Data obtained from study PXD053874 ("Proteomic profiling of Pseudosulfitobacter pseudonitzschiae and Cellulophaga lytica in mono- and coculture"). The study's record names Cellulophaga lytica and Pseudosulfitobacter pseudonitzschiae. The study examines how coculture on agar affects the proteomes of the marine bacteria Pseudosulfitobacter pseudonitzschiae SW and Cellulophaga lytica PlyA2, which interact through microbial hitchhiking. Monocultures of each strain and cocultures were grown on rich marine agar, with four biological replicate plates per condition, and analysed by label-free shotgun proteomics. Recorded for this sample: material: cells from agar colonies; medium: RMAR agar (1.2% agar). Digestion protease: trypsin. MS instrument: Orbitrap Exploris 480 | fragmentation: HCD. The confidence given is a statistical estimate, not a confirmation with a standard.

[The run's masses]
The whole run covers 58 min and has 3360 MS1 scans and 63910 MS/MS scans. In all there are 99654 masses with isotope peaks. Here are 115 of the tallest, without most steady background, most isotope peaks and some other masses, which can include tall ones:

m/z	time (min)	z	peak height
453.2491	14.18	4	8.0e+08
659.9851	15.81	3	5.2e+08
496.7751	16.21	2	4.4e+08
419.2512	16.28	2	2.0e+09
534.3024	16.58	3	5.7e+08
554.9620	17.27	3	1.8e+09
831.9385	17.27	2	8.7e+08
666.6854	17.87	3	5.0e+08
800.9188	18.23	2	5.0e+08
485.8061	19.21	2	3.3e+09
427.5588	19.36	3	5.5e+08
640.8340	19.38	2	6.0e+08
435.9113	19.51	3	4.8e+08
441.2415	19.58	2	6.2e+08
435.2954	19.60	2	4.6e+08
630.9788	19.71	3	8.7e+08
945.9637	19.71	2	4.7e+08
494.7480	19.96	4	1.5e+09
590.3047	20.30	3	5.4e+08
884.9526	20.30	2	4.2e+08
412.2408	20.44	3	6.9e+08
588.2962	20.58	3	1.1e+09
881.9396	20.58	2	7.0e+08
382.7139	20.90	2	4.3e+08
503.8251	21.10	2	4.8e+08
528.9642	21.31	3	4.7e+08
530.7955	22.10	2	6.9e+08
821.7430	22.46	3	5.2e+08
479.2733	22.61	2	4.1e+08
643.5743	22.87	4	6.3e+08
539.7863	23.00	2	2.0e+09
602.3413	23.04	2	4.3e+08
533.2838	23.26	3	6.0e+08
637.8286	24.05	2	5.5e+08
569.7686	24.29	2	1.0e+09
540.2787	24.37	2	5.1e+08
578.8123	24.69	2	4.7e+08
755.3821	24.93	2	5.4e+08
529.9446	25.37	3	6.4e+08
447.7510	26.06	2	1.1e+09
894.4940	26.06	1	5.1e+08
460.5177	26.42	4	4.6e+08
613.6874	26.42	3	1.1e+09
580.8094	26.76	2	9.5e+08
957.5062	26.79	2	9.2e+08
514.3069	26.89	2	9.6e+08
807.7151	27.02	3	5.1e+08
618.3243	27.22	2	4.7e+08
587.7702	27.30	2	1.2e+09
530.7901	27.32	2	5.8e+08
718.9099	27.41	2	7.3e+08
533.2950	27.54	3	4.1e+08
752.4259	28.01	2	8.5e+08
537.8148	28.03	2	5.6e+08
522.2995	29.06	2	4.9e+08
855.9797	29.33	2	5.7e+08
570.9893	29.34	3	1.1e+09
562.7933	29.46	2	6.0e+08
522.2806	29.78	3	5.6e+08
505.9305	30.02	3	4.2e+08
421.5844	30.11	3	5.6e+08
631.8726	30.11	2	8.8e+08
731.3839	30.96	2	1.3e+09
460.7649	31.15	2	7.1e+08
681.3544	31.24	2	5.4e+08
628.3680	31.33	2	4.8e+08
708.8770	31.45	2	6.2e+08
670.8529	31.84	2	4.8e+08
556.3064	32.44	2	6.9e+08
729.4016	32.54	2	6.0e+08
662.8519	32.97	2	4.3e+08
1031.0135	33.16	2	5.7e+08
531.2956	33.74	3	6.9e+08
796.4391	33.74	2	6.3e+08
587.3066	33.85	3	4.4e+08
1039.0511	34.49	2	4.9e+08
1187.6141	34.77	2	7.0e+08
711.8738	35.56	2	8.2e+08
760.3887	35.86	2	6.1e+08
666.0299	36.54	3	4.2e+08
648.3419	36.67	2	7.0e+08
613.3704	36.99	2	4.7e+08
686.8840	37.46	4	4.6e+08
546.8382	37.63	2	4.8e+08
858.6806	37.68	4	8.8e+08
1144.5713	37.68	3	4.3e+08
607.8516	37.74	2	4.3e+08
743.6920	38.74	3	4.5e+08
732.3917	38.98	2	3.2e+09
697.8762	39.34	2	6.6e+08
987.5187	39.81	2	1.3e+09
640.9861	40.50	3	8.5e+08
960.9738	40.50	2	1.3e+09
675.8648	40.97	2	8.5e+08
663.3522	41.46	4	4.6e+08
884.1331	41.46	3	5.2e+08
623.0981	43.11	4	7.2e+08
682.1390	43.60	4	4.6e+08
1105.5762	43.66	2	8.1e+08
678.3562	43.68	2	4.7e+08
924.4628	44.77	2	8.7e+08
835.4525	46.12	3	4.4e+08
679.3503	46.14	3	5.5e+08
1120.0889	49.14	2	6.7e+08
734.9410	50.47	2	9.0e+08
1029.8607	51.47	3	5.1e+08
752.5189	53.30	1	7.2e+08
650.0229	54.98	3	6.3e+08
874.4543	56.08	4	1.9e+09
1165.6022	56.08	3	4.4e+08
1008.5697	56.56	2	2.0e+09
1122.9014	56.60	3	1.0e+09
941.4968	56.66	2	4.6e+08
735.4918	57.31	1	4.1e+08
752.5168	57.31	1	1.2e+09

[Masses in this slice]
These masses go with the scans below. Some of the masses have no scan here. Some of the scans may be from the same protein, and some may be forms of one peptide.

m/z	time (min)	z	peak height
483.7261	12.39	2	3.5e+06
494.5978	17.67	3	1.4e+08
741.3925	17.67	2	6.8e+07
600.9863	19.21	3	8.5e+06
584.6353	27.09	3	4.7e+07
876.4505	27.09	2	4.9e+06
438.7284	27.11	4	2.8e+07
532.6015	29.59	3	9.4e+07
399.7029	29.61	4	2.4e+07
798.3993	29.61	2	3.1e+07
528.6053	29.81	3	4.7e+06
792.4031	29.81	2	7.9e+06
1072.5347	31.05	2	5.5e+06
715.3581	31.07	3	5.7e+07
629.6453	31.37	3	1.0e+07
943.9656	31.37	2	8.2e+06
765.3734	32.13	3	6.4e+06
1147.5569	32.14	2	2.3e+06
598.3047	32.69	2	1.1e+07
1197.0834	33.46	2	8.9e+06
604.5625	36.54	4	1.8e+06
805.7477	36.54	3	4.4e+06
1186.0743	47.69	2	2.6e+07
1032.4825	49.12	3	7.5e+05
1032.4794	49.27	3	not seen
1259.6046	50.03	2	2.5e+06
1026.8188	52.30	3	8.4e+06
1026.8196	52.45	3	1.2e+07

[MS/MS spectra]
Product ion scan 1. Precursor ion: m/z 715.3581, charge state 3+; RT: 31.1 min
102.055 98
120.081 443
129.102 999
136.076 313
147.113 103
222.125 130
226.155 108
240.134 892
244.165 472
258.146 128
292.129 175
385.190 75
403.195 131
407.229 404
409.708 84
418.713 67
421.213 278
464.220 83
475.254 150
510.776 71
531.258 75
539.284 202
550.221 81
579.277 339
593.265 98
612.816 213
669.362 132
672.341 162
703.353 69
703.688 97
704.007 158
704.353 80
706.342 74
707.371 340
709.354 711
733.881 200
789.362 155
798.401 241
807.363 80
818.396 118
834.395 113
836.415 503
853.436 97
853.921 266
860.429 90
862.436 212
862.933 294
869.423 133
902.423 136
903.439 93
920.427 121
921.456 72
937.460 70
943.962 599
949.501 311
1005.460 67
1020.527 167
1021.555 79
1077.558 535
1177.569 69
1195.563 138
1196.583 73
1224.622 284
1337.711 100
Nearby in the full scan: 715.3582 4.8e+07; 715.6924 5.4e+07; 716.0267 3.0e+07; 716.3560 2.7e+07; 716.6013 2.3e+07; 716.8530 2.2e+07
Peptide call: EKYQEELFGAIEKGDYPK (prob. 99%)
From: catalase (Celly_3031, F0RDA6)
Fragment assignments:
ion	m/z
y1	147.113
y2	244.165
y3	407.229
y5	579.277
y6	707.371
y7	836.415
y7²⁺	418.713
y8	949.501
y8²⁺	475.254
y9	1020.527
y9²⁺	510.776
y10	1077.558
y10²⁺	539.284
y11	1224.622
y11²⁺	612.816
y12	1337.711
y12²⁺	669.362
y13²⁺	733.881
y14²⁺	798.401
y15²⁺	862.436
y16²⁺	943.962
y17³⁺	672.341
b2	258.146
b3	421.213
b7	920.427
b10	1195.563
b15²⁺	869.423
y1-H2O	129.102
y2-H2O	226.155
y7-H2O²⁺	409.708
y15-NH3²⁺	853.921
b2-H2O	240.134
b3-H2O	403.195
b4-H2O	531.258
b7-H2O	902.423
a1	102.055
parent-H2O³⁺	709.354
internal-YQ	292.129
imm. F	120.081
imm. Y	136.076
y15²⁺+i	862.933

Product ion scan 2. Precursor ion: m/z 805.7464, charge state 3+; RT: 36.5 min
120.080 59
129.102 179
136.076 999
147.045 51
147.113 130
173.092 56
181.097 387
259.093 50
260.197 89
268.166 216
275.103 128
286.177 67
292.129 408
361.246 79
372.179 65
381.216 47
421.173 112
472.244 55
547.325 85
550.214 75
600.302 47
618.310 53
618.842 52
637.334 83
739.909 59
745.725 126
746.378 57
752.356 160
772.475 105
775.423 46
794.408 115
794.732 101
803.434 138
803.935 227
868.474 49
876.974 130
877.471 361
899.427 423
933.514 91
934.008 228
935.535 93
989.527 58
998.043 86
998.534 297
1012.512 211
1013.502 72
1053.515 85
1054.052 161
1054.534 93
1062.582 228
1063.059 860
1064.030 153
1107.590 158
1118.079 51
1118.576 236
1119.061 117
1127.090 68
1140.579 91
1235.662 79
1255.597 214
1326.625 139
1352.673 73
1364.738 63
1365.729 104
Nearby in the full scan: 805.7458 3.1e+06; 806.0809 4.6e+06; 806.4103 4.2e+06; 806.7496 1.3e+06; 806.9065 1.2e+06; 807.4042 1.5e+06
Peptide call: YQEELFGAIEKGDYPKWTLK (prob. 99%)
From: catalase (Celly_3031, F0RDA6)
Fragment assignments:
ion	m/z
y1	147.113
y2	260.197
y3	361.246
y4	547.325
y6	772.475
y7	935.535
y9	1107.590
y10	1235.662
y11	1364.738
y14²⁺	803.434
y15²⁺	876.974
y16²⁺	933.514
y17²⁺	998.043
b2	292.129
b3	421.173
b4	550.214
y1-H2O	129.102
y17-NH3²⁺	989.527
y18-NH3²⁺	1054.052
y19-NH3²⁺	1118.079
b2-NH3	275.103
internal-EEL	372.179
imm. F	120.080
imm. Y	136.076
y14²⁺+i	803.935
y11+i	1365.729
Likely co-fragmented peptide: ATLADQLFDANAYAK (2+, m/z 806.41): b2 173.092, b3 286.177, y3 381.216, b5 472.244, b6 600.302, y6 637.334, y7 752.356, y8 899.427, y9 1012.512, y11 1255.597

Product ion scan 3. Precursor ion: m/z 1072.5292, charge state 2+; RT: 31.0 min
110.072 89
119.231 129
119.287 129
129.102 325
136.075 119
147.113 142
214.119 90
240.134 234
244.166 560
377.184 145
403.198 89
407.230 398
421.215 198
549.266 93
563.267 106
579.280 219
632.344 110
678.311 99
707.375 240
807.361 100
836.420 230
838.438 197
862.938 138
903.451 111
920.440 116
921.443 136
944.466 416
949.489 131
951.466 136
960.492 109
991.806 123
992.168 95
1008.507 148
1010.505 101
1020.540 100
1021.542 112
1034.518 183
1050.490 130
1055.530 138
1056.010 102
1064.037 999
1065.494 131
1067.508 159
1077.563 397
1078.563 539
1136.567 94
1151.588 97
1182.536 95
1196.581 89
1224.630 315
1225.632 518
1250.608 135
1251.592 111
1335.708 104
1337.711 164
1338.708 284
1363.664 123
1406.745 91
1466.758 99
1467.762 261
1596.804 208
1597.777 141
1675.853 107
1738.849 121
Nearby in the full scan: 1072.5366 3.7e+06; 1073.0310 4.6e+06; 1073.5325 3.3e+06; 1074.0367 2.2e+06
The same neutral mass as scan 1, in a different charge state and at about the same time. Shared peaks include scan 1's y3, y5, y6, y7, y9, y10, y11 and y12.
Peptide call: EKYQEELFGAIEKGDYPK (prob. 99%)
From: catalase (Celly_3031, F0RDA6)
Fragment assignments:
ion	m/z
y1	147.113
y2	244.166
y3	407.230
y5	579.280
y6	707.375
y7	836.420
y9	1020.540
y10	1077.563
y11	1224.630
y12	1337.711
y13	1466.758
b3	421.215
b4	549.266
b5	678.311
b6	807.361
b7	920.440
b8	1067.508
y1-H2O	129.102
b2-H2O	240.134
b3-H2O	403.198
b8-NH3	1050.490
imm. Y	136.075
b7+i	921.443
y9+i	1021.542

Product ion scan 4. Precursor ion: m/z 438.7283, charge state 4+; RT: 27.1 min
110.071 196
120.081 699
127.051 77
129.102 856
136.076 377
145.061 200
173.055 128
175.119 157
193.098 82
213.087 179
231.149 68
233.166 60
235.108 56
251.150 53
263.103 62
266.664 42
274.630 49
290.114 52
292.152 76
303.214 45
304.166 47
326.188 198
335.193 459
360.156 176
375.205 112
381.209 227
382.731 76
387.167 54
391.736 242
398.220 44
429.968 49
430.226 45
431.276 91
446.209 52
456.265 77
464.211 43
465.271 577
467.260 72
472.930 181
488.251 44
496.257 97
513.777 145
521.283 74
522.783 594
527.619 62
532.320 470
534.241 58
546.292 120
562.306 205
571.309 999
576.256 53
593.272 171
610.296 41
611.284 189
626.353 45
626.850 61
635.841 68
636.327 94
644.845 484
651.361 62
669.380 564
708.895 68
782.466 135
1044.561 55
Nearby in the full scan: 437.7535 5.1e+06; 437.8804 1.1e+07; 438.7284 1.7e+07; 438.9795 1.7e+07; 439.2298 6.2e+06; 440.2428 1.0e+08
Peptide call: DGYKFPDFIHTQKR (prob. 99%)
From: catalase (Celly_3031, F0RDA6)
Fragment assignments:
ion	m/z
y1	175.119
y2	303.214
y3	431.276
y4	532.320
y4²⁺	266.664
y5	669.380
y5²⁺	335.193
y6	782.466
y6²⁺	391.736
y7²⁺	465.271
y8	1044.561
y8²⁺	522.783
y9²⁺	571.309
y9³⁺	381.209
y10²⁺	644.845
y11²⁺	708.895
y11³⁺	472.930
y13³⁺	546.292
b2	173.055
b4	464.211
b5	611.284
y5-H2O²⁺	326.188
y6-H2O²⁺	382.731
y7-H2O²⁺	456.265
y8-H2O²⁺	513.777
y9-H2O²⁺	562.306
y10-H2O²⁺	635.841
y10-NH3²⁺	636.327
b5-H2O	593.272
a2	145.061
internal-PD	213.087
internal-DF-CO	235.108
internal-IH	251.150
internal-DF	263.103
internal-FPD	360.156
internal-FIH	398.220
internal-KFPD	488.251
internal-GYKF	496.257
internal-PDFIH	610.296
imm. H	110.071
imm. F	120.081
imm. Y	136.076

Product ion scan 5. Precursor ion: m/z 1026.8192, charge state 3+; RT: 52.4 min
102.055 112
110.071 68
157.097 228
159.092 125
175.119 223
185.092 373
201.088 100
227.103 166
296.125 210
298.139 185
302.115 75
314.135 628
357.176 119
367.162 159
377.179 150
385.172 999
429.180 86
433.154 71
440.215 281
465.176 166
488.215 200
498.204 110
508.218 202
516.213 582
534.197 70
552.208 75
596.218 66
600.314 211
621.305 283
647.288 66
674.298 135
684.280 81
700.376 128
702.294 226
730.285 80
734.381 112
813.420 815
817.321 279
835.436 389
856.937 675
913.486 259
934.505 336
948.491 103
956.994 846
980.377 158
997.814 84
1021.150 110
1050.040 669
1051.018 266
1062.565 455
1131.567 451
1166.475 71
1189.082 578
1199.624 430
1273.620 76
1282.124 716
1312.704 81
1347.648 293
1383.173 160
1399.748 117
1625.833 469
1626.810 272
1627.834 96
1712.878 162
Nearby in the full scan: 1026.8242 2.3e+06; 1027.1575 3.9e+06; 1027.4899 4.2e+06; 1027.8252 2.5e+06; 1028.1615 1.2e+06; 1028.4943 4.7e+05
Peptide call: SPEAMWDYWSLSPESLHQVTILMSDR (prob. 99%)
From: catalase (Celly_3031, F0RDA6)
Fragment assignments:
ion	m/z
y1	175.119
y3	377.179
y4	508.218
y5	621.305
y6	734.381
y7	835.436
y8	934.505
y9	1062.565
y10	1199.624
y10²⁺	600.314
y11	1312.704
y12	1399.748
y12²⁺	700.376
y14	1625.833
y14²⁺	813.420
y15	1712.878
y15²⁺	856.937
y16²⁺	913.486
y17²⁺	956.994
y18²⁺	1050.040
y19²⁺	1131.567
y20²⁺	1189.082
y21²⁺	1282.124
y22²⁺	1347.648
y23²⁺	1383.173
y25³⁺	997.814
b2	185.092
b3	314.135
b4	385.172
b5	516.213
b6	702.294
b7	817.321
b8	980.377
b9	1166.475
y17-NH3²⁺	948.491
y21-NH3²⁺	1273.620
b3-H2O	296.125
b4-H2O	367.162
b5-H2O	498.204
b6-H2O	684.280
a2	157.097
a4	357.176
a5	488.215
a6	674.298
parent-NH3³⁺	1021.150
internal-EA	201.088
internal-PE	227.103
internal-PEA	298.139
internal-WD	302.115
internal-PEAM	429.180
internal-MWD	433.154
internal-WDY	465.176
internal-DYWS	552.208
internal-MWDY	596.218
internal-PEAMWD	730.285
imm. E	102.055
imm. H	110.071
imm. W	159.092

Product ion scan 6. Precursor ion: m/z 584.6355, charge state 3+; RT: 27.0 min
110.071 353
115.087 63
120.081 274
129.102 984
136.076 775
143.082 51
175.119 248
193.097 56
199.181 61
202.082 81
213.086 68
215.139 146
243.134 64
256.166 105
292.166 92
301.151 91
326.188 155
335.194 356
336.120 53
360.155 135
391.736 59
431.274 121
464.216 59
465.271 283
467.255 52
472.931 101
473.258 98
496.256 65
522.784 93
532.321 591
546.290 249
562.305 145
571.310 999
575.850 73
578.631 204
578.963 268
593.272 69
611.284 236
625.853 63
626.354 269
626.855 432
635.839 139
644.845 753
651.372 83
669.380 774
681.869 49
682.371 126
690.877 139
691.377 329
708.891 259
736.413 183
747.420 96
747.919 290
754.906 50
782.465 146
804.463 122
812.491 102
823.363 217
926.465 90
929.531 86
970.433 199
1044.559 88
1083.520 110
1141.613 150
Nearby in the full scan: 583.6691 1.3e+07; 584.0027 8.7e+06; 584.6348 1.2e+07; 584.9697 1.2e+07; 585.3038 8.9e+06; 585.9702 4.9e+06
The same neutral mass as scan 4, at another charge and at about the same time. Recurring here: scan 4's y7²⁺, y8, y8²⁺, y9²⁺, y10²⁺, y11²⁺, y11³⁺ and y13³⁺.
Peptide call: DGYKFPDFIHTQKR (prob. 99%)
From: catalase (Celly_3031, F0RDA6)
Fragment assignments:
ion	m/z
y1	175.119
y3	431.274
y4	532.321
y5	669.380
y5²⁺	335.194
y6	782.465
y6²⁺	391.736
y7	929.531
y7²⁺	465.271
y8	1044.559
y8²⁺	522.784
y9	1141.613
y9²⁺	571.310
y10²⁺	644.845
y11²⁺	708.891
y11³⁺	472.931
y13³⁺	546.290
b3	336.120
b4	464.216
b5	611.284
b7	823.363
b8	970.433
b9	1083.520
y5-H2O	651.372
y5-H2O²⁺	326.188
y9-H2O²⁺	562.305
y10-H2O²⁺	635.839
b5-H2O	593.272
parent-H2O³⁺	578.631
parent-NH3³⁺	578.963
internal-PD	213.086
internal-YK	292.166
internal-FPD	360.155
internal-GYKF	496.256
imm. H	110.071
imm. F	120.081
imm. Y	136.076

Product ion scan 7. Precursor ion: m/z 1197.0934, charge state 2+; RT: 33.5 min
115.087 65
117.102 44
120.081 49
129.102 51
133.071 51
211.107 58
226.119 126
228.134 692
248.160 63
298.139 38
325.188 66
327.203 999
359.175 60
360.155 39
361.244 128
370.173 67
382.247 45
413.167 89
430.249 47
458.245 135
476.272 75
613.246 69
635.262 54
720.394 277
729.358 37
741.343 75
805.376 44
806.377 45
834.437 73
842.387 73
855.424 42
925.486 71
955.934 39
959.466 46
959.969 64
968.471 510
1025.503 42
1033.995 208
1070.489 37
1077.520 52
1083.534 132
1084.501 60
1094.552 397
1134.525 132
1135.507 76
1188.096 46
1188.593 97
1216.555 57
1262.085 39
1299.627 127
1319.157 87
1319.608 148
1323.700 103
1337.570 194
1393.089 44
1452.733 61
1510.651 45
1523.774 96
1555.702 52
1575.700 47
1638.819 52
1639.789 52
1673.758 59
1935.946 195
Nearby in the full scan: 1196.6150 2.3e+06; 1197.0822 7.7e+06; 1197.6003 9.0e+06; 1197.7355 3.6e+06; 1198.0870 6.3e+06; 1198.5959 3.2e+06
Peptide call: VQVMPEADAEKTPYNPFDLTK (prob. 99%)
From: catalase (Celly_3031, F0RDA6)
Fragment assignments:
ion	m/z
y2	248.160
y3	361.244
y4	476.272
y6	720.394
y7	834.437
y9	1094.552
y11	1323.700
y12	1452.733
y13	1523.774
y14	1638.819
y15²⁺	855.424
y17	1935.946
y17²⁺	968.471
y18²⁺	1033.995
y19²⁺	1083.534
b2	228.134
b3	327.203
b4	458.245
b10	1070.489
b12	1299.627
b17²⁺	959.466
y1-H2O	129.102
y9-NH3	1077.520
b2-NH3	211.107
a4	430.249
parent-H2O²⁺	1188.096
internal-PEA	298.139
internal-QVM	359.175
internal-PFD	360.155
internal-PEAD	413.167
internal-PEADAE	613.246
imm. F	120.081
b17²⁺+i	959.969
parent-H2O²⁺+i	1188.593

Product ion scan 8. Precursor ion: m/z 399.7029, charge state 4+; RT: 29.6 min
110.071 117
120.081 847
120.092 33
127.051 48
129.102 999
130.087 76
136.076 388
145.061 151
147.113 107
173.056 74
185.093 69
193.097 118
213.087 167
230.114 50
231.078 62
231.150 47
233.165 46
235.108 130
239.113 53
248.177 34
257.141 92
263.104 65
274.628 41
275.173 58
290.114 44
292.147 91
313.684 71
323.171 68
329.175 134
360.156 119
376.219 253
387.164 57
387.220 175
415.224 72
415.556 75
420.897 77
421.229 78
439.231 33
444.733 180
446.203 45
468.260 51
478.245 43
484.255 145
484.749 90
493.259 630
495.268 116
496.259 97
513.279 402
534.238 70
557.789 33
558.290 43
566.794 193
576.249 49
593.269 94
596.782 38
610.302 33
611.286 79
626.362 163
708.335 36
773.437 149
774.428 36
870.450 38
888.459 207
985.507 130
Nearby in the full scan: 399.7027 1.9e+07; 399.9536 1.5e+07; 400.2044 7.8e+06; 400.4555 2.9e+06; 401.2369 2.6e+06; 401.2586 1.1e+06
Relative to scan 4, this peptide measures about 156.10 Da lighter. Recurring here: scan 4's b2 and b5. Moved by the same mass, divided by the ion's charge: that scan's y2 to 147.113 (y1 here), y3 to 275.173 (y2 here), y4 to 376.219 (y3 here), y5 to 513.279 (y4 here), y5²⁺ to 257.141 (y4²⁺ here).
Peptide call: DGYKFPDFIHTQK (prob. 99%)
From: catalase (Celly_3031, F0RDA6)
Fragment assignments:
ion	m/z
y1	147.113
y2	275.173
y3	376.219
y4	513.279
y4²⁺	257.141
y5	626.362
y5²⁺	313.684
y6	773.437
y6²⁺	387.220
y7	888.459
y7²⁺	444.733
y8	985.507
y8²⁺	493.259
y8³⁺	329.175
y9²⁺	566.794
y10³⁺	420.897
b2	173.056
b5	611.286
b6	708.335
y1-H2O	129.102
y1-NH3	130.087
y4-H2O	495.268
y7-H2O	870.450
y8-H2O²⁺	484.255
y8-NH3²⁺	484.749
y9-H2O²⁺	557.789
b4-H2O	446.203
b5-H2O	593.269
a2	145.061
internal-PD-CO	185.093
internal-PD	213.087
internal-TQ	230.114
internal-DF-CO	235.108
internal-HT	239.113
internal-DF	263.104
internal-FPD	360.156
internal-YKF	439.231
internal-GYKF	496.259
internal-PDFIH	610.302
imm. H	110.071
imm. F	120.081
imm. Y	136.076
y10³⁺+i	421.229
y9-H2O²⁺+i	558.290

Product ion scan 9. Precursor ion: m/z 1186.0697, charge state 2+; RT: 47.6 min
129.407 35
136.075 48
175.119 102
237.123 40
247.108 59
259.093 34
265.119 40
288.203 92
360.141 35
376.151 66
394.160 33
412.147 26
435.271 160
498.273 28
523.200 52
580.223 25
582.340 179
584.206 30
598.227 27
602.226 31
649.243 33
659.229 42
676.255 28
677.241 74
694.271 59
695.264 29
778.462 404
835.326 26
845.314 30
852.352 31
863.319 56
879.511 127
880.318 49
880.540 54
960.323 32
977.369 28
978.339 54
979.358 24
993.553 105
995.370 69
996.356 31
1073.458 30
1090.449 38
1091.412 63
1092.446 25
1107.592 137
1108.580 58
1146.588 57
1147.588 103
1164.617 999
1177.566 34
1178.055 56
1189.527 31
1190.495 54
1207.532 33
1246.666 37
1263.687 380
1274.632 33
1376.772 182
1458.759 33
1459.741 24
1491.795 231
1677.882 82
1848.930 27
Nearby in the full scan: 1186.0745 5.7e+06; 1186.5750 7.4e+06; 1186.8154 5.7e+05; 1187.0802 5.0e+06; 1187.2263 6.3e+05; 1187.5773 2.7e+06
Peptide call: YTEEGNWDLVGNNTPVFFLR (prob. 99%)
From: catalase (Celly_3031, F0RDA6)
Fragment assignments:
ion	m/z
y1	175.119
y2	288.203
y3	435.271
y4	582.340
y6	778.462
y7	879.511
y8	993.553
y9	1107.592
y10	1164.617
y11	1263.687
y12	1376.772
y13	1491.795
y14	1677.882
y16	1848.930
b2	265.119
b3	394.160
b4	523.200
b5	580.223
b6	694.271
b8	995.370
b10	1207.532
y10-H2O	1146.588
y10-NH3	1147.588
y11-NH3	1246.666
b2-H2O	247.108
b3-H2O	376.151
b6-H2O	676.255
b6-NH3	677.241
b7-NH3	863.319
b8-H2O	977.369
b8-NH3	978.339
b9-H2O	1090.449
b10-H2O	1189.527
b10-NH3	1190.495
a2	237.123
parent-NH3²⁺	1177.566
internal-EE	259.093
internal-TEE	360.141
imm. Y	136.075

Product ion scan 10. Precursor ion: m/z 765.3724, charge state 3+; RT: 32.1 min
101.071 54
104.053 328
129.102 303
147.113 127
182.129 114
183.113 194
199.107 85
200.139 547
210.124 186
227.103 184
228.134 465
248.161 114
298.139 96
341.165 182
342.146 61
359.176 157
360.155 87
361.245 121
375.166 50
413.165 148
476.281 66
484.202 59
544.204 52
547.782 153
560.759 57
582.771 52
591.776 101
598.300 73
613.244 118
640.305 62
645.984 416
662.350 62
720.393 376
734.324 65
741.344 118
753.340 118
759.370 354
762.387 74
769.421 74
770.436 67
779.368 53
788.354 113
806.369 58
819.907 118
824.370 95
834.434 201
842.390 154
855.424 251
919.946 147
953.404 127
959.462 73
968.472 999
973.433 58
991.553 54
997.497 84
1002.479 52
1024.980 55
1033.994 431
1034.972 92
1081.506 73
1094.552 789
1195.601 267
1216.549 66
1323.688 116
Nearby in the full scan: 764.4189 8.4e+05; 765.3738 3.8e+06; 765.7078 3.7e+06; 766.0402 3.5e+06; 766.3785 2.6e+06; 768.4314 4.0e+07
Relative to scan 7, the neutral mass is about 99.08 Da lighter. The peaks in common include that scan's y3, y6, y7, y9, y11, y15²⁺, y17²⁺ and y18²⁺. Moved by the same mass: scan 7's b4 to 359.176 (b3 here).
Peptide call: QVMPEADAEKTPYNPFDLTK (prob. 99%)
From: catalase (Celly_3031, F0RDA6)
Fragment assignments:
ion	m/z
y1	147.113
y2	248.161
y3	361.245
y6	720.393
y7	834.434
y8	997.497
y9	1094.552
y9²⁺	547.782
y10	1195.601
y10²⁺	598.300
y11	1323.688
y11²⁺	662.350
y13²⁺	762.387
y14²⁺	819.907
y15²⁺	855.424
y16²⁺	919.946
y17²⁺	968.472
y17³⁺	645.984
y18²⁺	1033.994
b2	228.134
b3	359.176
y1-H2O	129.102
y17-H2O²⁺	959.462
y18-H2O²⁺	1024.980
b2-H2O	210.124
b3-H2O	341.165
b3-NH3	342.146
b8-H2O	824.370
b9-H2O	953.404
b10-H2O	1081.506
b11-H2O²⁺	591.776
b12-H2O²⁺	640.305
a1	101.071
a2	200.139
parent-H2O³⁺	759.370
internal-TP	199.107
internal-PE	227.103
internal-PEA	298.139
internal-PFD	360.155
internal-PYN	375.166
internal-PEAD	413.165
internal-PEADA	484.202
internal-PEADAE	613.244
imm. M	104.053

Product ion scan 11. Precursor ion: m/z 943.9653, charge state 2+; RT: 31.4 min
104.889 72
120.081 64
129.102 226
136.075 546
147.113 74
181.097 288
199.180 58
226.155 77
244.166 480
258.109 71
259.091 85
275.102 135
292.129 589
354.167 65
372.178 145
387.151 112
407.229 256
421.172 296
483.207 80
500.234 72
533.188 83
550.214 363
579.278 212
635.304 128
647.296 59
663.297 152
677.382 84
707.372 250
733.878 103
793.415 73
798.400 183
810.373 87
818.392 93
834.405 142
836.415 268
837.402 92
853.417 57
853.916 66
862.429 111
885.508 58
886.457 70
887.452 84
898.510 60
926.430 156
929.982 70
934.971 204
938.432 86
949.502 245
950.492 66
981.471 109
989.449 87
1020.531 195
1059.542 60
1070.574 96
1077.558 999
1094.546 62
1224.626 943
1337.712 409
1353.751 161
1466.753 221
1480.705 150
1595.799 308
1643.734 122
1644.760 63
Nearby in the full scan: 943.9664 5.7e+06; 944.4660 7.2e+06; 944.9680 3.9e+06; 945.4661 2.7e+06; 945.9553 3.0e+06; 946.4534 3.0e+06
Relative to scan 3, the neutral mass is about 257.13 Da lighter. The peaks in common include scan 3's y5, y6, y7, y9, y10, y11, y12 and y13. Moved by the same mass: scan 3's b7 to 663.297 (b5 here), b8 to 810.373 (b6 here).
Peptide call: YQEELFGAIEKGDYPK (prob. 99%)
From: catalase (Celly_3031, F0RDA6)
Fragment assignments:
ion	m/z
y1	147.113
y2	244.166
y3	407.229
y5	579.278
y6	707.372
y7	836.415
y8	949.502
y9	1020.531
y10	1077.558
y11	1224.626
y12	1337.712
y13	1466.753
y13²⁺	733.878
y14	1595.799
y14²⁺	798.400
y15²⁺	862.429
b2	292.129
b3	421.172
b4	550.214
b5	663.297
b6	810.373
b8	938.432
b13	1480.705
y1-H2O	129.102
y2-H2O	226.155
y10-H2O	1059.542
y15-NH3²⁺	853.916
b2-NH3	275.102
b4-NH3	533.188
a5	635.304
internal-QE	258.109
internal-EE	259.091
internal-EEL-H2O	354.167
internal-EEL	372.178
internal-QEE	387.151
internal-QEEL	500.234
imm. F	120.081
imm. Y	136.075

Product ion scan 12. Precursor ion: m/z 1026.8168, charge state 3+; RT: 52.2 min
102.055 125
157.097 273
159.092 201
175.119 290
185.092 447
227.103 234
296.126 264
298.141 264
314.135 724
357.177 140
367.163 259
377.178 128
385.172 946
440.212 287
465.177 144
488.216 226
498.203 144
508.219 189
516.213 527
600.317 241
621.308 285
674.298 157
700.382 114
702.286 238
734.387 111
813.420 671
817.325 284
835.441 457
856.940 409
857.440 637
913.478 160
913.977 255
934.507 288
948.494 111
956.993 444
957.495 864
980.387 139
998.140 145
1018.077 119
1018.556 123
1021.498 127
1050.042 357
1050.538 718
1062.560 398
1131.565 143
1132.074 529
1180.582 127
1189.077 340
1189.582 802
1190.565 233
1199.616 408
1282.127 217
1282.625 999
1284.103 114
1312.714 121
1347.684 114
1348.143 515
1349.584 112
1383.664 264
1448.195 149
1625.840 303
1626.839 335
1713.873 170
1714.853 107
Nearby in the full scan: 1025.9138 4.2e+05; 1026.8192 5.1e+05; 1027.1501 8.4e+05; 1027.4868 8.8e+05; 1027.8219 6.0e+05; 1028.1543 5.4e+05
The same precursor as scan 5 and at about the same time. Shared peaks include scan 5's y14²⁺, y15²⁺, y16²⁺, y17²⁺, y18²⁺, y19²⁺, y20²⁺ and y21²⁺.
Peptide call: SPEAMWDYWSLSPESLHQVTILMSDR (prob. 99%)
From: catalase (Celly_3031, F0RDA6)
Fragment assignments:
ion	m/z
y1	175.119
y3	377.178
y4	508.219
y5	621.308
y6	734.387
y7	835.441
y8	934.507
y9	1062.560
y10	1199.616
y10²⁺	600.317
y11	1312.714
y12²⁺	700.382
y14	1625.840
y14²⁺	813.420
y15²⁺	856.940
y16²⁺	913.478
y17²⁺	956.993
y18²⁺	1050.042
y19²⁺	1131.565
y20²⁺	1189.077
y21²⁺	1282.127
b2	185.092
b3	314.135
b4	385.172
b5	516.213
b6	702.286
b7	817.325
b8	980.387
y17-NH3²⁺	948.494
y20-NH3²⁺	1180.582
b3-H2O	296.126
b4-H2O	367.163
b5-H2O	498.203
a2	157.097
a4	357.177
a5	488.216
a6	674.298
internal-PE	227.103
internal-PEA	298.141
internal-WDY	465.177
imm. E	102.055
imm. W	159.092
y15²⁺+i	857.440
y16²⁺+i	913.977
y17²⁺+i	957.495
y18²⁺+i	1050.538
y20²⁺+i	1189.582
y14+i	1626.839

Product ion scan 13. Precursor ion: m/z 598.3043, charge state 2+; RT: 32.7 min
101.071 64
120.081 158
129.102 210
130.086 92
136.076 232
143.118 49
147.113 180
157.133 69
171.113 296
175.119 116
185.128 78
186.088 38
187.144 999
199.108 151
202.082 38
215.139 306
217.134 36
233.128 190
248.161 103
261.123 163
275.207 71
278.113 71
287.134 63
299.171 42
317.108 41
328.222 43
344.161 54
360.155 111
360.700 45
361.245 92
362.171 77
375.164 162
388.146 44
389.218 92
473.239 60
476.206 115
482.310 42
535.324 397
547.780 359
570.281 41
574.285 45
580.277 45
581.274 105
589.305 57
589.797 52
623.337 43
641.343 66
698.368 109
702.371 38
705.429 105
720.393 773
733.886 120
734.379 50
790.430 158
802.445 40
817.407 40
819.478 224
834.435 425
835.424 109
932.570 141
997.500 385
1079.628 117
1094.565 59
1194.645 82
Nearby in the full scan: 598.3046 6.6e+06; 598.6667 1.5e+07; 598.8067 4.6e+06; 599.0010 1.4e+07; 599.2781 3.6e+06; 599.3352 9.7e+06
Compared with scan 10, the neutral mass is about 1098.50 Da lighter. The peaks in common include scan 10's y1, y2, y3, y6, y7, y8 and y9²⁺.
Peptide call: TPYNPFDLTK (prob. 99%)
From: catalase (Celly_3031, F0RDA6)
Fragment assignments:
ion	m/z
y1	147.113
y2	248.161
y3	361.245
y5	623.337
y6	720.393
y6²⁺	360.700
y7	834.435
y8	997.500
y9²⁺	547.780
b2	199.108
b3	362.171
y1-H2O	129.102
y1-NH3	130.086
y7-NH3	817.407
b3-H2O	344.161
a2	171.113
internal-PY-CO	233.128
internal-PY	261.123
internal-YN	278.113
internal-PFD	360.155
internal-PYN	375.164
internal-PFDL	473.239
internal-PFDLT	574.285
imm. F	120.081
imm. Y	136.076
Likely co-fragmented peptide: TIIANSDFLNGLPYKK (3+, m/z 598.67): b2 215.139, y2 275.207, b3 328.222, y4 535.324, y6 705.429, y7 819.478, y9 1079.628, y10 1194.645

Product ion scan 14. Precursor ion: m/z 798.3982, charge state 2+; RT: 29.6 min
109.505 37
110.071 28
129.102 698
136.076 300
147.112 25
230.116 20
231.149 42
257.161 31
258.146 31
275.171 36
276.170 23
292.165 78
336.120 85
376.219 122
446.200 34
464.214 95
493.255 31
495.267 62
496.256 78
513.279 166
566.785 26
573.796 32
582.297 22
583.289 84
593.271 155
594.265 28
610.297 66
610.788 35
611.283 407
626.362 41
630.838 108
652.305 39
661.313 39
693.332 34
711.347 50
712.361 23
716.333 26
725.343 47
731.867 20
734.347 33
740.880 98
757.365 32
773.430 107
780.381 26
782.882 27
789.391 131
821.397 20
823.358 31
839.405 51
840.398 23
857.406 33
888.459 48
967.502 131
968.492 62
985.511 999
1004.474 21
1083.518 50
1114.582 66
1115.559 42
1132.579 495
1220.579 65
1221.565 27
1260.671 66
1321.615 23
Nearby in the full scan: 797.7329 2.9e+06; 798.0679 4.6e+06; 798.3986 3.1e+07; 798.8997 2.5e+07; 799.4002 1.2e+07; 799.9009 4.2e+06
The same neutral mass as scan 8, in a different charge state and at about the same time. Shared peaks include that scan's y3, y4, y5, y6, y7, y8, y8²⁺ and y9²⁺.
Peptide call: DGYKFPDFIHTQK (prob. 99%)
From: catalase (Celly_3031, F0RDA6)
Fragment assignments:
ion	m/z
y1	147.112
y2	275.171
y3	376.219
y4	513.279
y5	626.362
y6	773.430
y7	888.459
y8	985.511
y8²⁺	493.255
y9	1132.579
y9²⁺	566.785
y10	1260.671
y10²⁺	630.838
y11²⁺	712.361
y12²⁺	740.880
b3	336.120
b4	464.214
b5	611.283
b7	823.358
b9	1083.518
b10	1220.579
b10²⁺	610.788
b11	1321.615
b11²⁺	661.313
b12²⁺	725.343
y1-H2O	129.102
y2-H2O	257.161
y2-NH3	258.146
y4-H2O	495.267
y4-NH3	496.256
y8-H2O	967.502
y8-NH3	968.492
y9-H2O	1114.582
y9-NH3	1115.559
y12-H2O²⁺	731.867
b4-H2O	446.200
b5-H2O	593.271
b5-NH3	594.265
b11-H2O²⁺	652.305
b12-H2O²⁺	716.333
a5	583.289
parent-H2O²⁺	789.391
internal-TQ	230.116
internal-KF	276.170
internal-YK	292.165
internal-PDFIH	610.297
internal-PDFIHT	711.347
imm. H	110.071
imm. Y	136.076

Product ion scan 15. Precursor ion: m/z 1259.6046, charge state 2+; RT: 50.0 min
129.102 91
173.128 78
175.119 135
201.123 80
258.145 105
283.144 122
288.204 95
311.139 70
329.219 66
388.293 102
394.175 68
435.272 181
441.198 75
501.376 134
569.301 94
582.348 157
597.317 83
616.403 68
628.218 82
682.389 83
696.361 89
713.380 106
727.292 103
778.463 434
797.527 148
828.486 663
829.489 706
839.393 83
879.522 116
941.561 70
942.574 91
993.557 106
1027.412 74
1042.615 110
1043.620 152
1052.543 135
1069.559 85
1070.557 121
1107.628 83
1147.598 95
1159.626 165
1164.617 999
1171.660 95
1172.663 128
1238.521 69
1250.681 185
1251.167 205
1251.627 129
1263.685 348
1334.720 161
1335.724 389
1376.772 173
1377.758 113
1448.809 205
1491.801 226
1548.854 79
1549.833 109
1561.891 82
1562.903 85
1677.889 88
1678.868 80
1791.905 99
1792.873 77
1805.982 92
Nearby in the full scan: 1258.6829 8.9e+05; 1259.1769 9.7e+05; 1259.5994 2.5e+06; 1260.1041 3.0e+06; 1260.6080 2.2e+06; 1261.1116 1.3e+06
Compared with scan 9, the neutral mass is about 147.07 Da heavier. Shared peaks include scan 9's y6, y7, y8, y10, y11, y12, y13 and y14. Shifted by that mass: scan 9's b5 to 727.292 (b6 here).
Peptide call: FYTEEGNWDLVGNNTPVFFLR (prob. 99%)
From: catalase (Celly_3031, F0RDA6)
Fragment assignments:
ion	m/z
y1	175.119
y2	288.204
y3	435.272
y4	582.348
y6	778.463
y7	879.522
y8	993.557
y10	1164.617
y11	1263.685
y12	1376.772
y13	1491.801
y14	1677.889
y15	1791.905
b2	311.139
b6	727.292
b8	1027.412
y10-NH3	1147.598
b3-H2O	394.175
b10-NH3	1238.521
a2	283.144
Likely co-fragmented peptide: TVGVENLDQLIYETIPDDIKLK (2+, m/z 1258.68): b2 201.123, b3 258.145, y3 388.293, y4 501.376, y5 616.403, b7 713.380, y7 828.486, y9 1042.615, b10 1069.559, y10 1171.660, y11 1334.720

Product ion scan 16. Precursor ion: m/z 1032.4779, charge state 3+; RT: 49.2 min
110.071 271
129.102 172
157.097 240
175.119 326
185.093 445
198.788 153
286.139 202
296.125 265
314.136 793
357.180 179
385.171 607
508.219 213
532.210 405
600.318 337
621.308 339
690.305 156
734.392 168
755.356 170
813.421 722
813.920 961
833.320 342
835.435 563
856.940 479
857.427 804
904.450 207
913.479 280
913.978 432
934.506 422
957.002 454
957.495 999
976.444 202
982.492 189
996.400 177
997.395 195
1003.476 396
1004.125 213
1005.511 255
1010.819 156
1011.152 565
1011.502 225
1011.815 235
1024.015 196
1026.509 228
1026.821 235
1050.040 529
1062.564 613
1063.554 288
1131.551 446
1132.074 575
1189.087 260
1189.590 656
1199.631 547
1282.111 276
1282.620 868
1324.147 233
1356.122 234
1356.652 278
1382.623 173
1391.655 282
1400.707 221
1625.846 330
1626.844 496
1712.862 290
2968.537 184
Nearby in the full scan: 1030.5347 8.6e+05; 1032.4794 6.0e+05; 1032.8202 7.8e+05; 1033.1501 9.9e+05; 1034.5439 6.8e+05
Peptide call: unidentified

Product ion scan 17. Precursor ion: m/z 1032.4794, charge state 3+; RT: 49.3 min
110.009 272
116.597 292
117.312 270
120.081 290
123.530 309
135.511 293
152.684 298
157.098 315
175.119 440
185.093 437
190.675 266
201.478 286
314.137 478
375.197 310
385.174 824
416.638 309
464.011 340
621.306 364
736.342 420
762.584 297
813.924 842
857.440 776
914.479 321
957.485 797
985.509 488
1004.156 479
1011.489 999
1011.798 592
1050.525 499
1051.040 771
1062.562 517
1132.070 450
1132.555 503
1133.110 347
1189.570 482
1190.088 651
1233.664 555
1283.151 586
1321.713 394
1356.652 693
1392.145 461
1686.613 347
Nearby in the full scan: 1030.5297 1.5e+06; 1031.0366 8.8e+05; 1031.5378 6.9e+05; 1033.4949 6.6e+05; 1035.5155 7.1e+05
Peptide call: SPEAM[+15.9949]WDYWSLSPESLHQ[+0.9840]VTILMSDR (prob. 25%); else SPEAMW[+15.9949]DYWSLSPESLHQ[+0.9840]VTILMSDR (prob. 10%); else other (prob. 65%)
Positional isomers that this scan does not fully resolve.
From: catalase (Celly_3031, F0RDA6), if the peptide is right
Fragment assignments (best match):
ion	m/z
y1	175.119
y5	621.306
y14²⁺	813.924
y15²⁺	857.440
y17²⁺	957.485
y18²⁺	1050.525
y19²⁺	1132.070
y20²⁺	1189.570
b2	185.093
b3	314.137
b4	385.174
a2	157.098

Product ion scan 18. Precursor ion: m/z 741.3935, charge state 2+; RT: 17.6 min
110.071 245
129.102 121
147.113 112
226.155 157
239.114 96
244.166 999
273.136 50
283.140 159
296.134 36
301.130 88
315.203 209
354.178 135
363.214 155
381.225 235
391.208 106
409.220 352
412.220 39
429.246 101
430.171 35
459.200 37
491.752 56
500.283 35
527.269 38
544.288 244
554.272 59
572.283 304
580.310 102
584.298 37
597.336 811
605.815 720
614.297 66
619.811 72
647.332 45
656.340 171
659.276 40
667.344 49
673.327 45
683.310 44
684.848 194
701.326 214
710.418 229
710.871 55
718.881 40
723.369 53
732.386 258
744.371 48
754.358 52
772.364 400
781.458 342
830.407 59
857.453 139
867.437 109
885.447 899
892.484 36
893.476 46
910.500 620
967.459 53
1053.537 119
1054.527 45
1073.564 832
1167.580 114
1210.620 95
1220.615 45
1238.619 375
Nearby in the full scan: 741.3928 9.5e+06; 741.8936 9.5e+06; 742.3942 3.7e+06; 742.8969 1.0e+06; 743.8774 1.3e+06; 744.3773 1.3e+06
Peptide call: LGTHYEALPANAPK (prob. 99%)
From: catalase (Celly_3031, F0RDA6)
Fragment assignments:
ion	m/z
y1	147.113
y2	244.166
y3	315.203
y4	429.246
y5	500.283
y6	597.336
y7	710.418
y8	781.458
y9	910.500
y10	1073.564
y11	1210.620
y11²⁺	605.815
y12²⁺	656.340
y13²⁺	684.848
b4	409.220
b5	572.283
b6	701.326
b7	772.364
b8	885.447
b9²⁺	491.752
b10	1053.537
b10²⁺	527.269
b11	1167.580
b11²⁺	584.298
b12	1238.619
b12²⁺	619.811
y1-H2O	129.102
y2-H2O	226.155
y4-NH3	412.220
y6-NH3	580.310
y9-H2O	892.484
y9-NH3	893.476
y12-H2O²⁺	647.332
b4-H2O	391.208
b5-H2O	554.272
b6-H2O	683.310
b7-H2O	754.358
b8-H2O	867.437
b12-H2O	1220.615
a4	381.225
a5	544.288
a6	673.327
a7	744.371
a8	857.453
parent-H2O²⁺	732.386
internal-TH	239.114
internal-HY-CO	273.136
internal-PAN	283.140
internal-GTH	296.134
internal-HY	301.130
internal-PANA	354.178
internal-HYE	430.171
internal-GTHY	459.200
imm. H	110.071

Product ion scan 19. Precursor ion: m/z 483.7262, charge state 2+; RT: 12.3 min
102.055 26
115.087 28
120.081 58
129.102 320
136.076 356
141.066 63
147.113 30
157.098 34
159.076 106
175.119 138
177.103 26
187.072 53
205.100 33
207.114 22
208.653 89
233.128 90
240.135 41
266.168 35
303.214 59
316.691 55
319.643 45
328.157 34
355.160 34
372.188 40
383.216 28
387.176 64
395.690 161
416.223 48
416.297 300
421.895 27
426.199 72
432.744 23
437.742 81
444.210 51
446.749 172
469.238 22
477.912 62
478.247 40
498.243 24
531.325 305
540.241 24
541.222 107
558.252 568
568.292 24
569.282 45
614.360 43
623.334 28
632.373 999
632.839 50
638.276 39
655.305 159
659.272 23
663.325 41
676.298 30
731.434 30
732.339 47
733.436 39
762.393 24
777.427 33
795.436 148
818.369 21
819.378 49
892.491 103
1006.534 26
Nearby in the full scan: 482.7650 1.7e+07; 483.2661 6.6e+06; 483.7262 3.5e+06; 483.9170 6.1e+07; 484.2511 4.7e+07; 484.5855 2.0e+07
Peptide call: FSYADAHR (prob. 90%)
From: catalase (Celly_3031, F0RDA6)
Fragment assignments:
ion	m/z
y1	175.119
y3	383.216
y4	498.243
y5	569.282
y6	732.339
y7	819.378
a2	207.114
imm. F	120.081
imm. Y	136.076

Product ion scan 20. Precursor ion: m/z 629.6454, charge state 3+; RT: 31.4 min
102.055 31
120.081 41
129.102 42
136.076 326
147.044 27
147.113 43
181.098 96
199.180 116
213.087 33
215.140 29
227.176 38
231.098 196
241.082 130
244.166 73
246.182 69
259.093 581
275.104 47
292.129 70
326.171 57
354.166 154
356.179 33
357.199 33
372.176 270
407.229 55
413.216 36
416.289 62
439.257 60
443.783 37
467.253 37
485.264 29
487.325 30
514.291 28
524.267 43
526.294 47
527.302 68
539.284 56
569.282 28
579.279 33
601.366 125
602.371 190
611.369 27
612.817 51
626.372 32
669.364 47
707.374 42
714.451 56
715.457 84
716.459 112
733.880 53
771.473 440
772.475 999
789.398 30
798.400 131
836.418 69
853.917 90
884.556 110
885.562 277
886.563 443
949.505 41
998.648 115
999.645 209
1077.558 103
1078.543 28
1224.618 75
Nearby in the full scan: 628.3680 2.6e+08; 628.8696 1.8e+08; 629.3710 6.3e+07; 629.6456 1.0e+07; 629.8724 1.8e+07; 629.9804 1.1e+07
The same neutral mass as scan 11, in a different charge state and at about the same time. The peaks in common include that scan's y5, y6, y7, y8, y10, y11, y13²⁺ and y14²⁺.
Peptide call: YQEELFGAIEKGDYPK (prob. 99%)
From: catalase (Celly_3031, F0RDA6)
Fragment assignments:
ion	m/z
y1	147.113
y2	244.166
y3	407.229
y5	579.279
y6	707.374
y7	836.418
y8	949.505
y10	1077.558
y10²⁺	539.284
y11	1224.618
y11²⁺	612.817
y12²⁺	669.364
y13²⁺	733.880
y14²⁺	798.400
b2	292.129
y1-H2O	129.102
y14-H2O²⁺	789.398
y15-NH3²⁺	853.917
b2-NH3	275.104
imm. E	102.055
imm. F	120.081
imm. Y	136.076
Likely co-fragmented peptide: EELIGINAGIVK (2+, m/z 628.37): y2 246.182, b2 259.093, b3 372.176, y4 416.289, b4 485.264, y5 487.325, y6 601.366, y7 714.451, y8 771.473, y9 884.556

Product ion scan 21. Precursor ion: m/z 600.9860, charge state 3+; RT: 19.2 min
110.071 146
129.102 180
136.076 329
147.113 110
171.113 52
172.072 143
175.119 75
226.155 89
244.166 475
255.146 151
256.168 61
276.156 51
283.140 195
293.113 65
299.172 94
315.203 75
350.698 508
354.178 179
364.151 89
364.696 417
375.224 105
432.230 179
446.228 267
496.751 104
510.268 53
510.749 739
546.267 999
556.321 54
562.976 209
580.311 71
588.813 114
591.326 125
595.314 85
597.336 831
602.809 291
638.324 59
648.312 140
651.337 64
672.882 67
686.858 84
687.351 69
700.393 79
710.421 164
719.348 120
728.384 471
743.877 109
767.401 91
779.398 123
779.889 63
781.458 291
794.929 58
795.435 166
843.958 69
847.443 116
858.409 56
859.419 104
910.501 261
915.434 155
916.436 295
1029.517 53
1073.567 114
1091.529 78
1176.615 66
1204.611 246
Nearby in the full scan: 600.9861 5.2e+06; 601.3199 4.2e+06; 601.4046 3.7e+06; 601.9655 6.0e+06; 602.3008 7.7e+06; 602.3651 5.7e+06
Compared with scan 18, the neutral mass is about 319.16 Da heavier. Shared peaks include that scan's y1, y2, y3, y6, y7, y8, y9 and y10. Shifted by that mass, divided by the ion's charge: that scan's b4 to 728.384 (b6 here), b7 to 1091.529 (b9 here), b8 to 1204.611 (b10 here), b9²⁺ to 651.337 (b11²⁺ here), b10²⁺ to 686.858 (b12²⁺ here).
Peptide call: YRLGTHYEALPANAPK (prob. 99%)
From: catalase (Celly_3031, F0RDA6)
Fragment assignments:
ion	m/z
y1	147.113
y2	244.166
y3	315.203
y6	597.336
y6²⁺	299.172
y7	710.421
y8	781.458
y9	910.501
y10	1073.567
b5	591.326
b6	728.384
b6²⁺	364.696
b7²⁺	446.228
b8²⁺	510.749
b9	1091.529
b9²⁺	546.267
b10	1204.611
b10²⁺	602.809
b11²⁺	651.337
b12²⁺	686.858
b13²⁺	743.877
b14²⁺	779.398
y1-H2O	129.102
y2-H2O	226.155
y6-NH3	580.311
a6	700.393
a10	1176.615
parent-NH3³⁺	595.314
internal-LG	171.113
internal-PAN	283.140
internal-YE	293.113
internal-PANA	354.178
internal-YEA	364.151
imm. H	110.071
imm. Y	136.076

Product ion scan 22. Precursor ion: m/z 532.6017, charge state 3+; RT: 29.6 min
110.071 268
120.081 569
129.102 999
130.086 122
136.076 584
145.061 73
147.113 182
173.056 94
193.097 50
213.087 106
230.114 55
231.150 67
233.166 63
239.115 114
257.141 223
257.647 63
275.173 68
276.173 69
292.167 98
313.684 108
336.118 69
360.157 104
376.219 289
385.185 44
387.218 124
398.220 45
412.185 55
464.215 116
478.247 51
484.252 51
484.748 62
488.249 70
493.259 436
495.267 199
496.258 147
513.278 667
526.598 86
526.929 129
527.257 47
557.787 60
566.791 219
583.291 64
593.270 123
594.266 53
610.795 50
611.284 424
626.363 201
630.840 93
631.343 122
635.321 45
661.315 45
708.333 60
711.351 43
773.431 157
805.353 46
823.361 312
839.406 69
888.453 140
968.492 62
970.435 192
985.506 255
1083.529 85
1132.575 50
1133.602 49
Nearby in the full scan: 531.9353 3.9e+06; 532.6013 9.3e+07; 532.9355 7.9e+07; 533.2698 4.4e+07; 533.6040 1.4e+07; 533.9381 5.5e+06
Same neutral mass as scan 8, in a different charge state and at about the same time. The peaks in common include scan 8's y5, y5²⁺, y6, y6²⁺, y7, y8, y8²⁺ and y9²⁺.
Peptide call: DGYKFPDFIHTQK (prob. 99%)
From: catalase (Celly_3031, F0RDA6)
Fragment assignments:
ion	m/z
y1	147.113
y2	275.173
y3	376.219
y4	513.278
y4²⁺	257.141
y5	626.363
y5²⁺	313.684
y6	773.431
y6²⁺	387.218
y7	888.453
y8	985.506
y8²⁺	493.259
y9	1132.575
y9²⁺	566.791
y10²⁺	630.840
b2	173.056
b3	336.118
b4	464.215
b5	611.284
b6	708.333
b7	823.361
b7²⁺	412.185
b8	970.435
b10²⁺	610.795
b11²⁺	661.315
y1-H2O	129.102
y1-NH3	130.086
y4-H2O	495.267
y4-NH3	496.258
y8-NH3	968.492
y8-H2O²⁺	484.252
y8-NH3²⁺	484.748
y9-H2O²⁺	557.787
b5-H2O	593.270
b7-H2O	805.353
a2	145.061
a5	583.291
parent-H2O³⁺	526.598
parent-NH3³⁺	526.929
internal-PD	213.087
internal-TQ	230.114
internal-HT	239.115
internal-KF	276.173
internal-YK	292.167
internal-FPD	360.157
internal-FIH	398.220
internal-KFPD	488.249
internal-PDFIHT	711.351
imm. H	110.071
imm. F	120.081
imm. Y	136.076
y10²⁺+i	631.343

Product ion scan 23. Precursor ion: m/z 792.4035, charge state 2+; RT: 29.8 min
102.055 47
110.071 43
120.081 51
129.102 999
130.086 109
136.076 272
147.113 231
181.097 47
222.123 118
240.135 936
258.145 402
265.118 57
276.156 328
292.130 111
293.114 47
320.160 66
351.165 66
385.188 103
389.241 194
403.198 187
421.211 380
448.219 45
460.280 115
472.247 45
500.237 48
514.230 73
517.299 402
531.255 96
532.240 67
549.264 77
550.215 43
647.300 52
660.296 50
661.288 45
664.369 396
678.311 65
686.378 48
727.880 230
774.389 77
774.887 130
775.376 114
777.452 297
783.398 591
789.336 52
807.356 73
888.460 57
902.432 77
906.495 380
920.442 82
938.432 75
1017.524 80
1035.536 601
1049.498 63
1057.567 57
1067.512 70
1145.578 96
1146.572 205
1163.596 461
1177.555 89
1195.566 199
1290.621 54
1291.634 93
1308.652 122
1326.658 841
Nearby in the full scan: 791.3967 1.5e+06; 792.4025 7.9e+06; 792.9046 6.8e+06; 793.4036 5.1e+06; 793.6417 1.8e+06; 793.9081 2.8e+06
Against scan 3, this peptide measures about 560.25 Da lighter. Shared peaks include scan 3's b3, b4, b5, b6, b7, b8 and y1. Shifted by that mass: scan 3's y9 to 460.280 (y4 here), y10 to 517.299 (y5 here), y11 to 664.369 (y6 here), y12 to 777.452 (y7 here), y13 to 906.495 (y8 here).
Peptide call: EKYQEELFGAIEK (prob. 99%)
From: catalase (Celly_3031, F0RDA6)
Fragment assignments:
ion	m/z
y1	147.113
y2	276.156
y3	389.241
y4	460.280
y5	517.299
y6	664.369
y7	777.452
y8	906.495
y9	1035.536
y10	1163.596
y11	1326.658
y12²⁺	727.880
b2	258.145
b3	421.211
b4	549.264
b5	678.311
b6	807.356
b7	920.442
b8	1067.512
b10	1195.566
b11	1308.652
y1-H2O	129.102
y1-NH3	130.086
y9-H2O	1017.524
y10-H2O	1145.578
y10-NH3	1146.572
b2-H2O	240.135
b3-H2O	403.198
b4-H2O	531.255
b4-NH3	532.240
b5-H2O	660.296
b5-NH3	661.288
b6-H2O	789.336
b7-H2O	902.432
b8-H2O	1049.498
b10-H2O	1177.555
b11-NH3	1291.634
a1	102.055
parent-H2O²⁺	783.398
internal-YQ	292.130
internal-QEEL	500.237
internal-YQEE	550.215
imm. F	120.081
imm. Y	136.076

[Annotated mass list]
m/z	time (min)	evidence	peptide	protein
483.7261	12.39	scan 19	FSYADAHR	catalase (F0RDA6)
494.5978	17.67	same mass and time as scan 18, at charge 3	LGTHYEALPANAPK	catalase (F0RDA6)
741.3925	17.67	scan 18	LGTHYEALPANAPK	catalase (F0RDA6)
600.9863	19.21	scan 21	YRLGTHYEALPANAPK	catalase (F0RDA6)
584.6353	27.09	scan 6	DGYKFPDFIHTQKR	catalase (F0RDA6)
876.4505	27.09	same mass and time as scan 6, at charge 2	DGYKFPDFIHTQKR	catalase (F0RDA6)
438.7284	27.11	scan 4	DGYKFPDFIHTQKR	catalase (F0RDA6)
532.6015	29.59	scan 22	DGYKFPDFIHTQK	catalase (F0RDA6)
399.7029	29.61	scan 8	DGYKFPDFIHTQK	catalase (F0RDA6)
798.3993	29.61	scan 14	DGYKFPDFIHTQK	catalase (F0RDA6)
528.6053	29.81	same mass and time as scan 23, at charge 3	EKYQEELFGAIEK	catalase (F0RDA6)
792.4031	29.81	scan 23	EKYQEELFGAIEK	catalase (F0RDA6)
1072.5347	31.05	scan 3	EKYQEELFGAIEKGDYPK	catalase (F0RDA6)
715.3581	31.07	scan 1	EKYQEELFGAIEKGDYPK	catalase (F0RDA6)
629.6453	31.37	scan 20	YQEELFGAIEKGDYPK	catalase (F0RDA6)
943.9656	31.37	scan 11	YQEELFGAIEKGDYPK	catalase (F0RDA6)
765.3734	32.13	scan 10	QVMPEADAEKTPYNPFDLTK	catalase (F0RDA6)
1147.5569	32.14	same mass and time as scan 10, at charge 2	QVMPEADAEKTPYNPFDLTK	catalase (F0RDA6)
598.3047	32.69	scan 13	TPYNPFDLTK	catalase (F0RDA6)
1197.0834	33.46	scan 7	VQVMPEADAEKTPYNPFDLTK	catalase (F0RDA6)
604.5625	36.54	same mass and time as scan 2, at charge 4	YQEELFGAIEKGDYPKWTLK	catalase (F0RDA6)
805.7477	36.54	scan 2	YQEELFGAIEKGDYPKWTLK	catalase (F0RDA6)
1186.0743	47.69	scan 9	YTEEGNWDLVGNNTPVFFLR	catalase (F0RDA6)
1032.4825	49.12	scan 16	unknown	-
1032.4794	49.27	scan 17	SPEAM[+15.9949]WDYWSLSPESLHQ[+0.9840]VTILMSDR (only a guess)	catalase (F0RDA6), if the peptide is right
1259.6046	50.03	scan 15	FYTEEGNWDLVGNNTPVFFLR	catalase (F0RDA6)
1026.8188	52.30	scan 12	SPEAMWDYWSLSPESLHQVTILMSDR	catalase (F0RDA6)
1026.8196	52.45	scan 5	SPEAMWDYWSLSPESLHQVTILMSDR	catalase (F0RDA6)

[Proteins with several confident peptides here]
- Scans 1, 2, 3, 4, 5, 6, 7, 8, 9, 10, 11, 12, 13, 14, 15, 18, 19, 20, 21, 22 and 23: 15 peptides of catalase (Celly_3031, F0RDA6). These scans cover residues 115-149, 157-182, 238-280 and 335-358 of its 485 residues. Scan 17 may belong here too.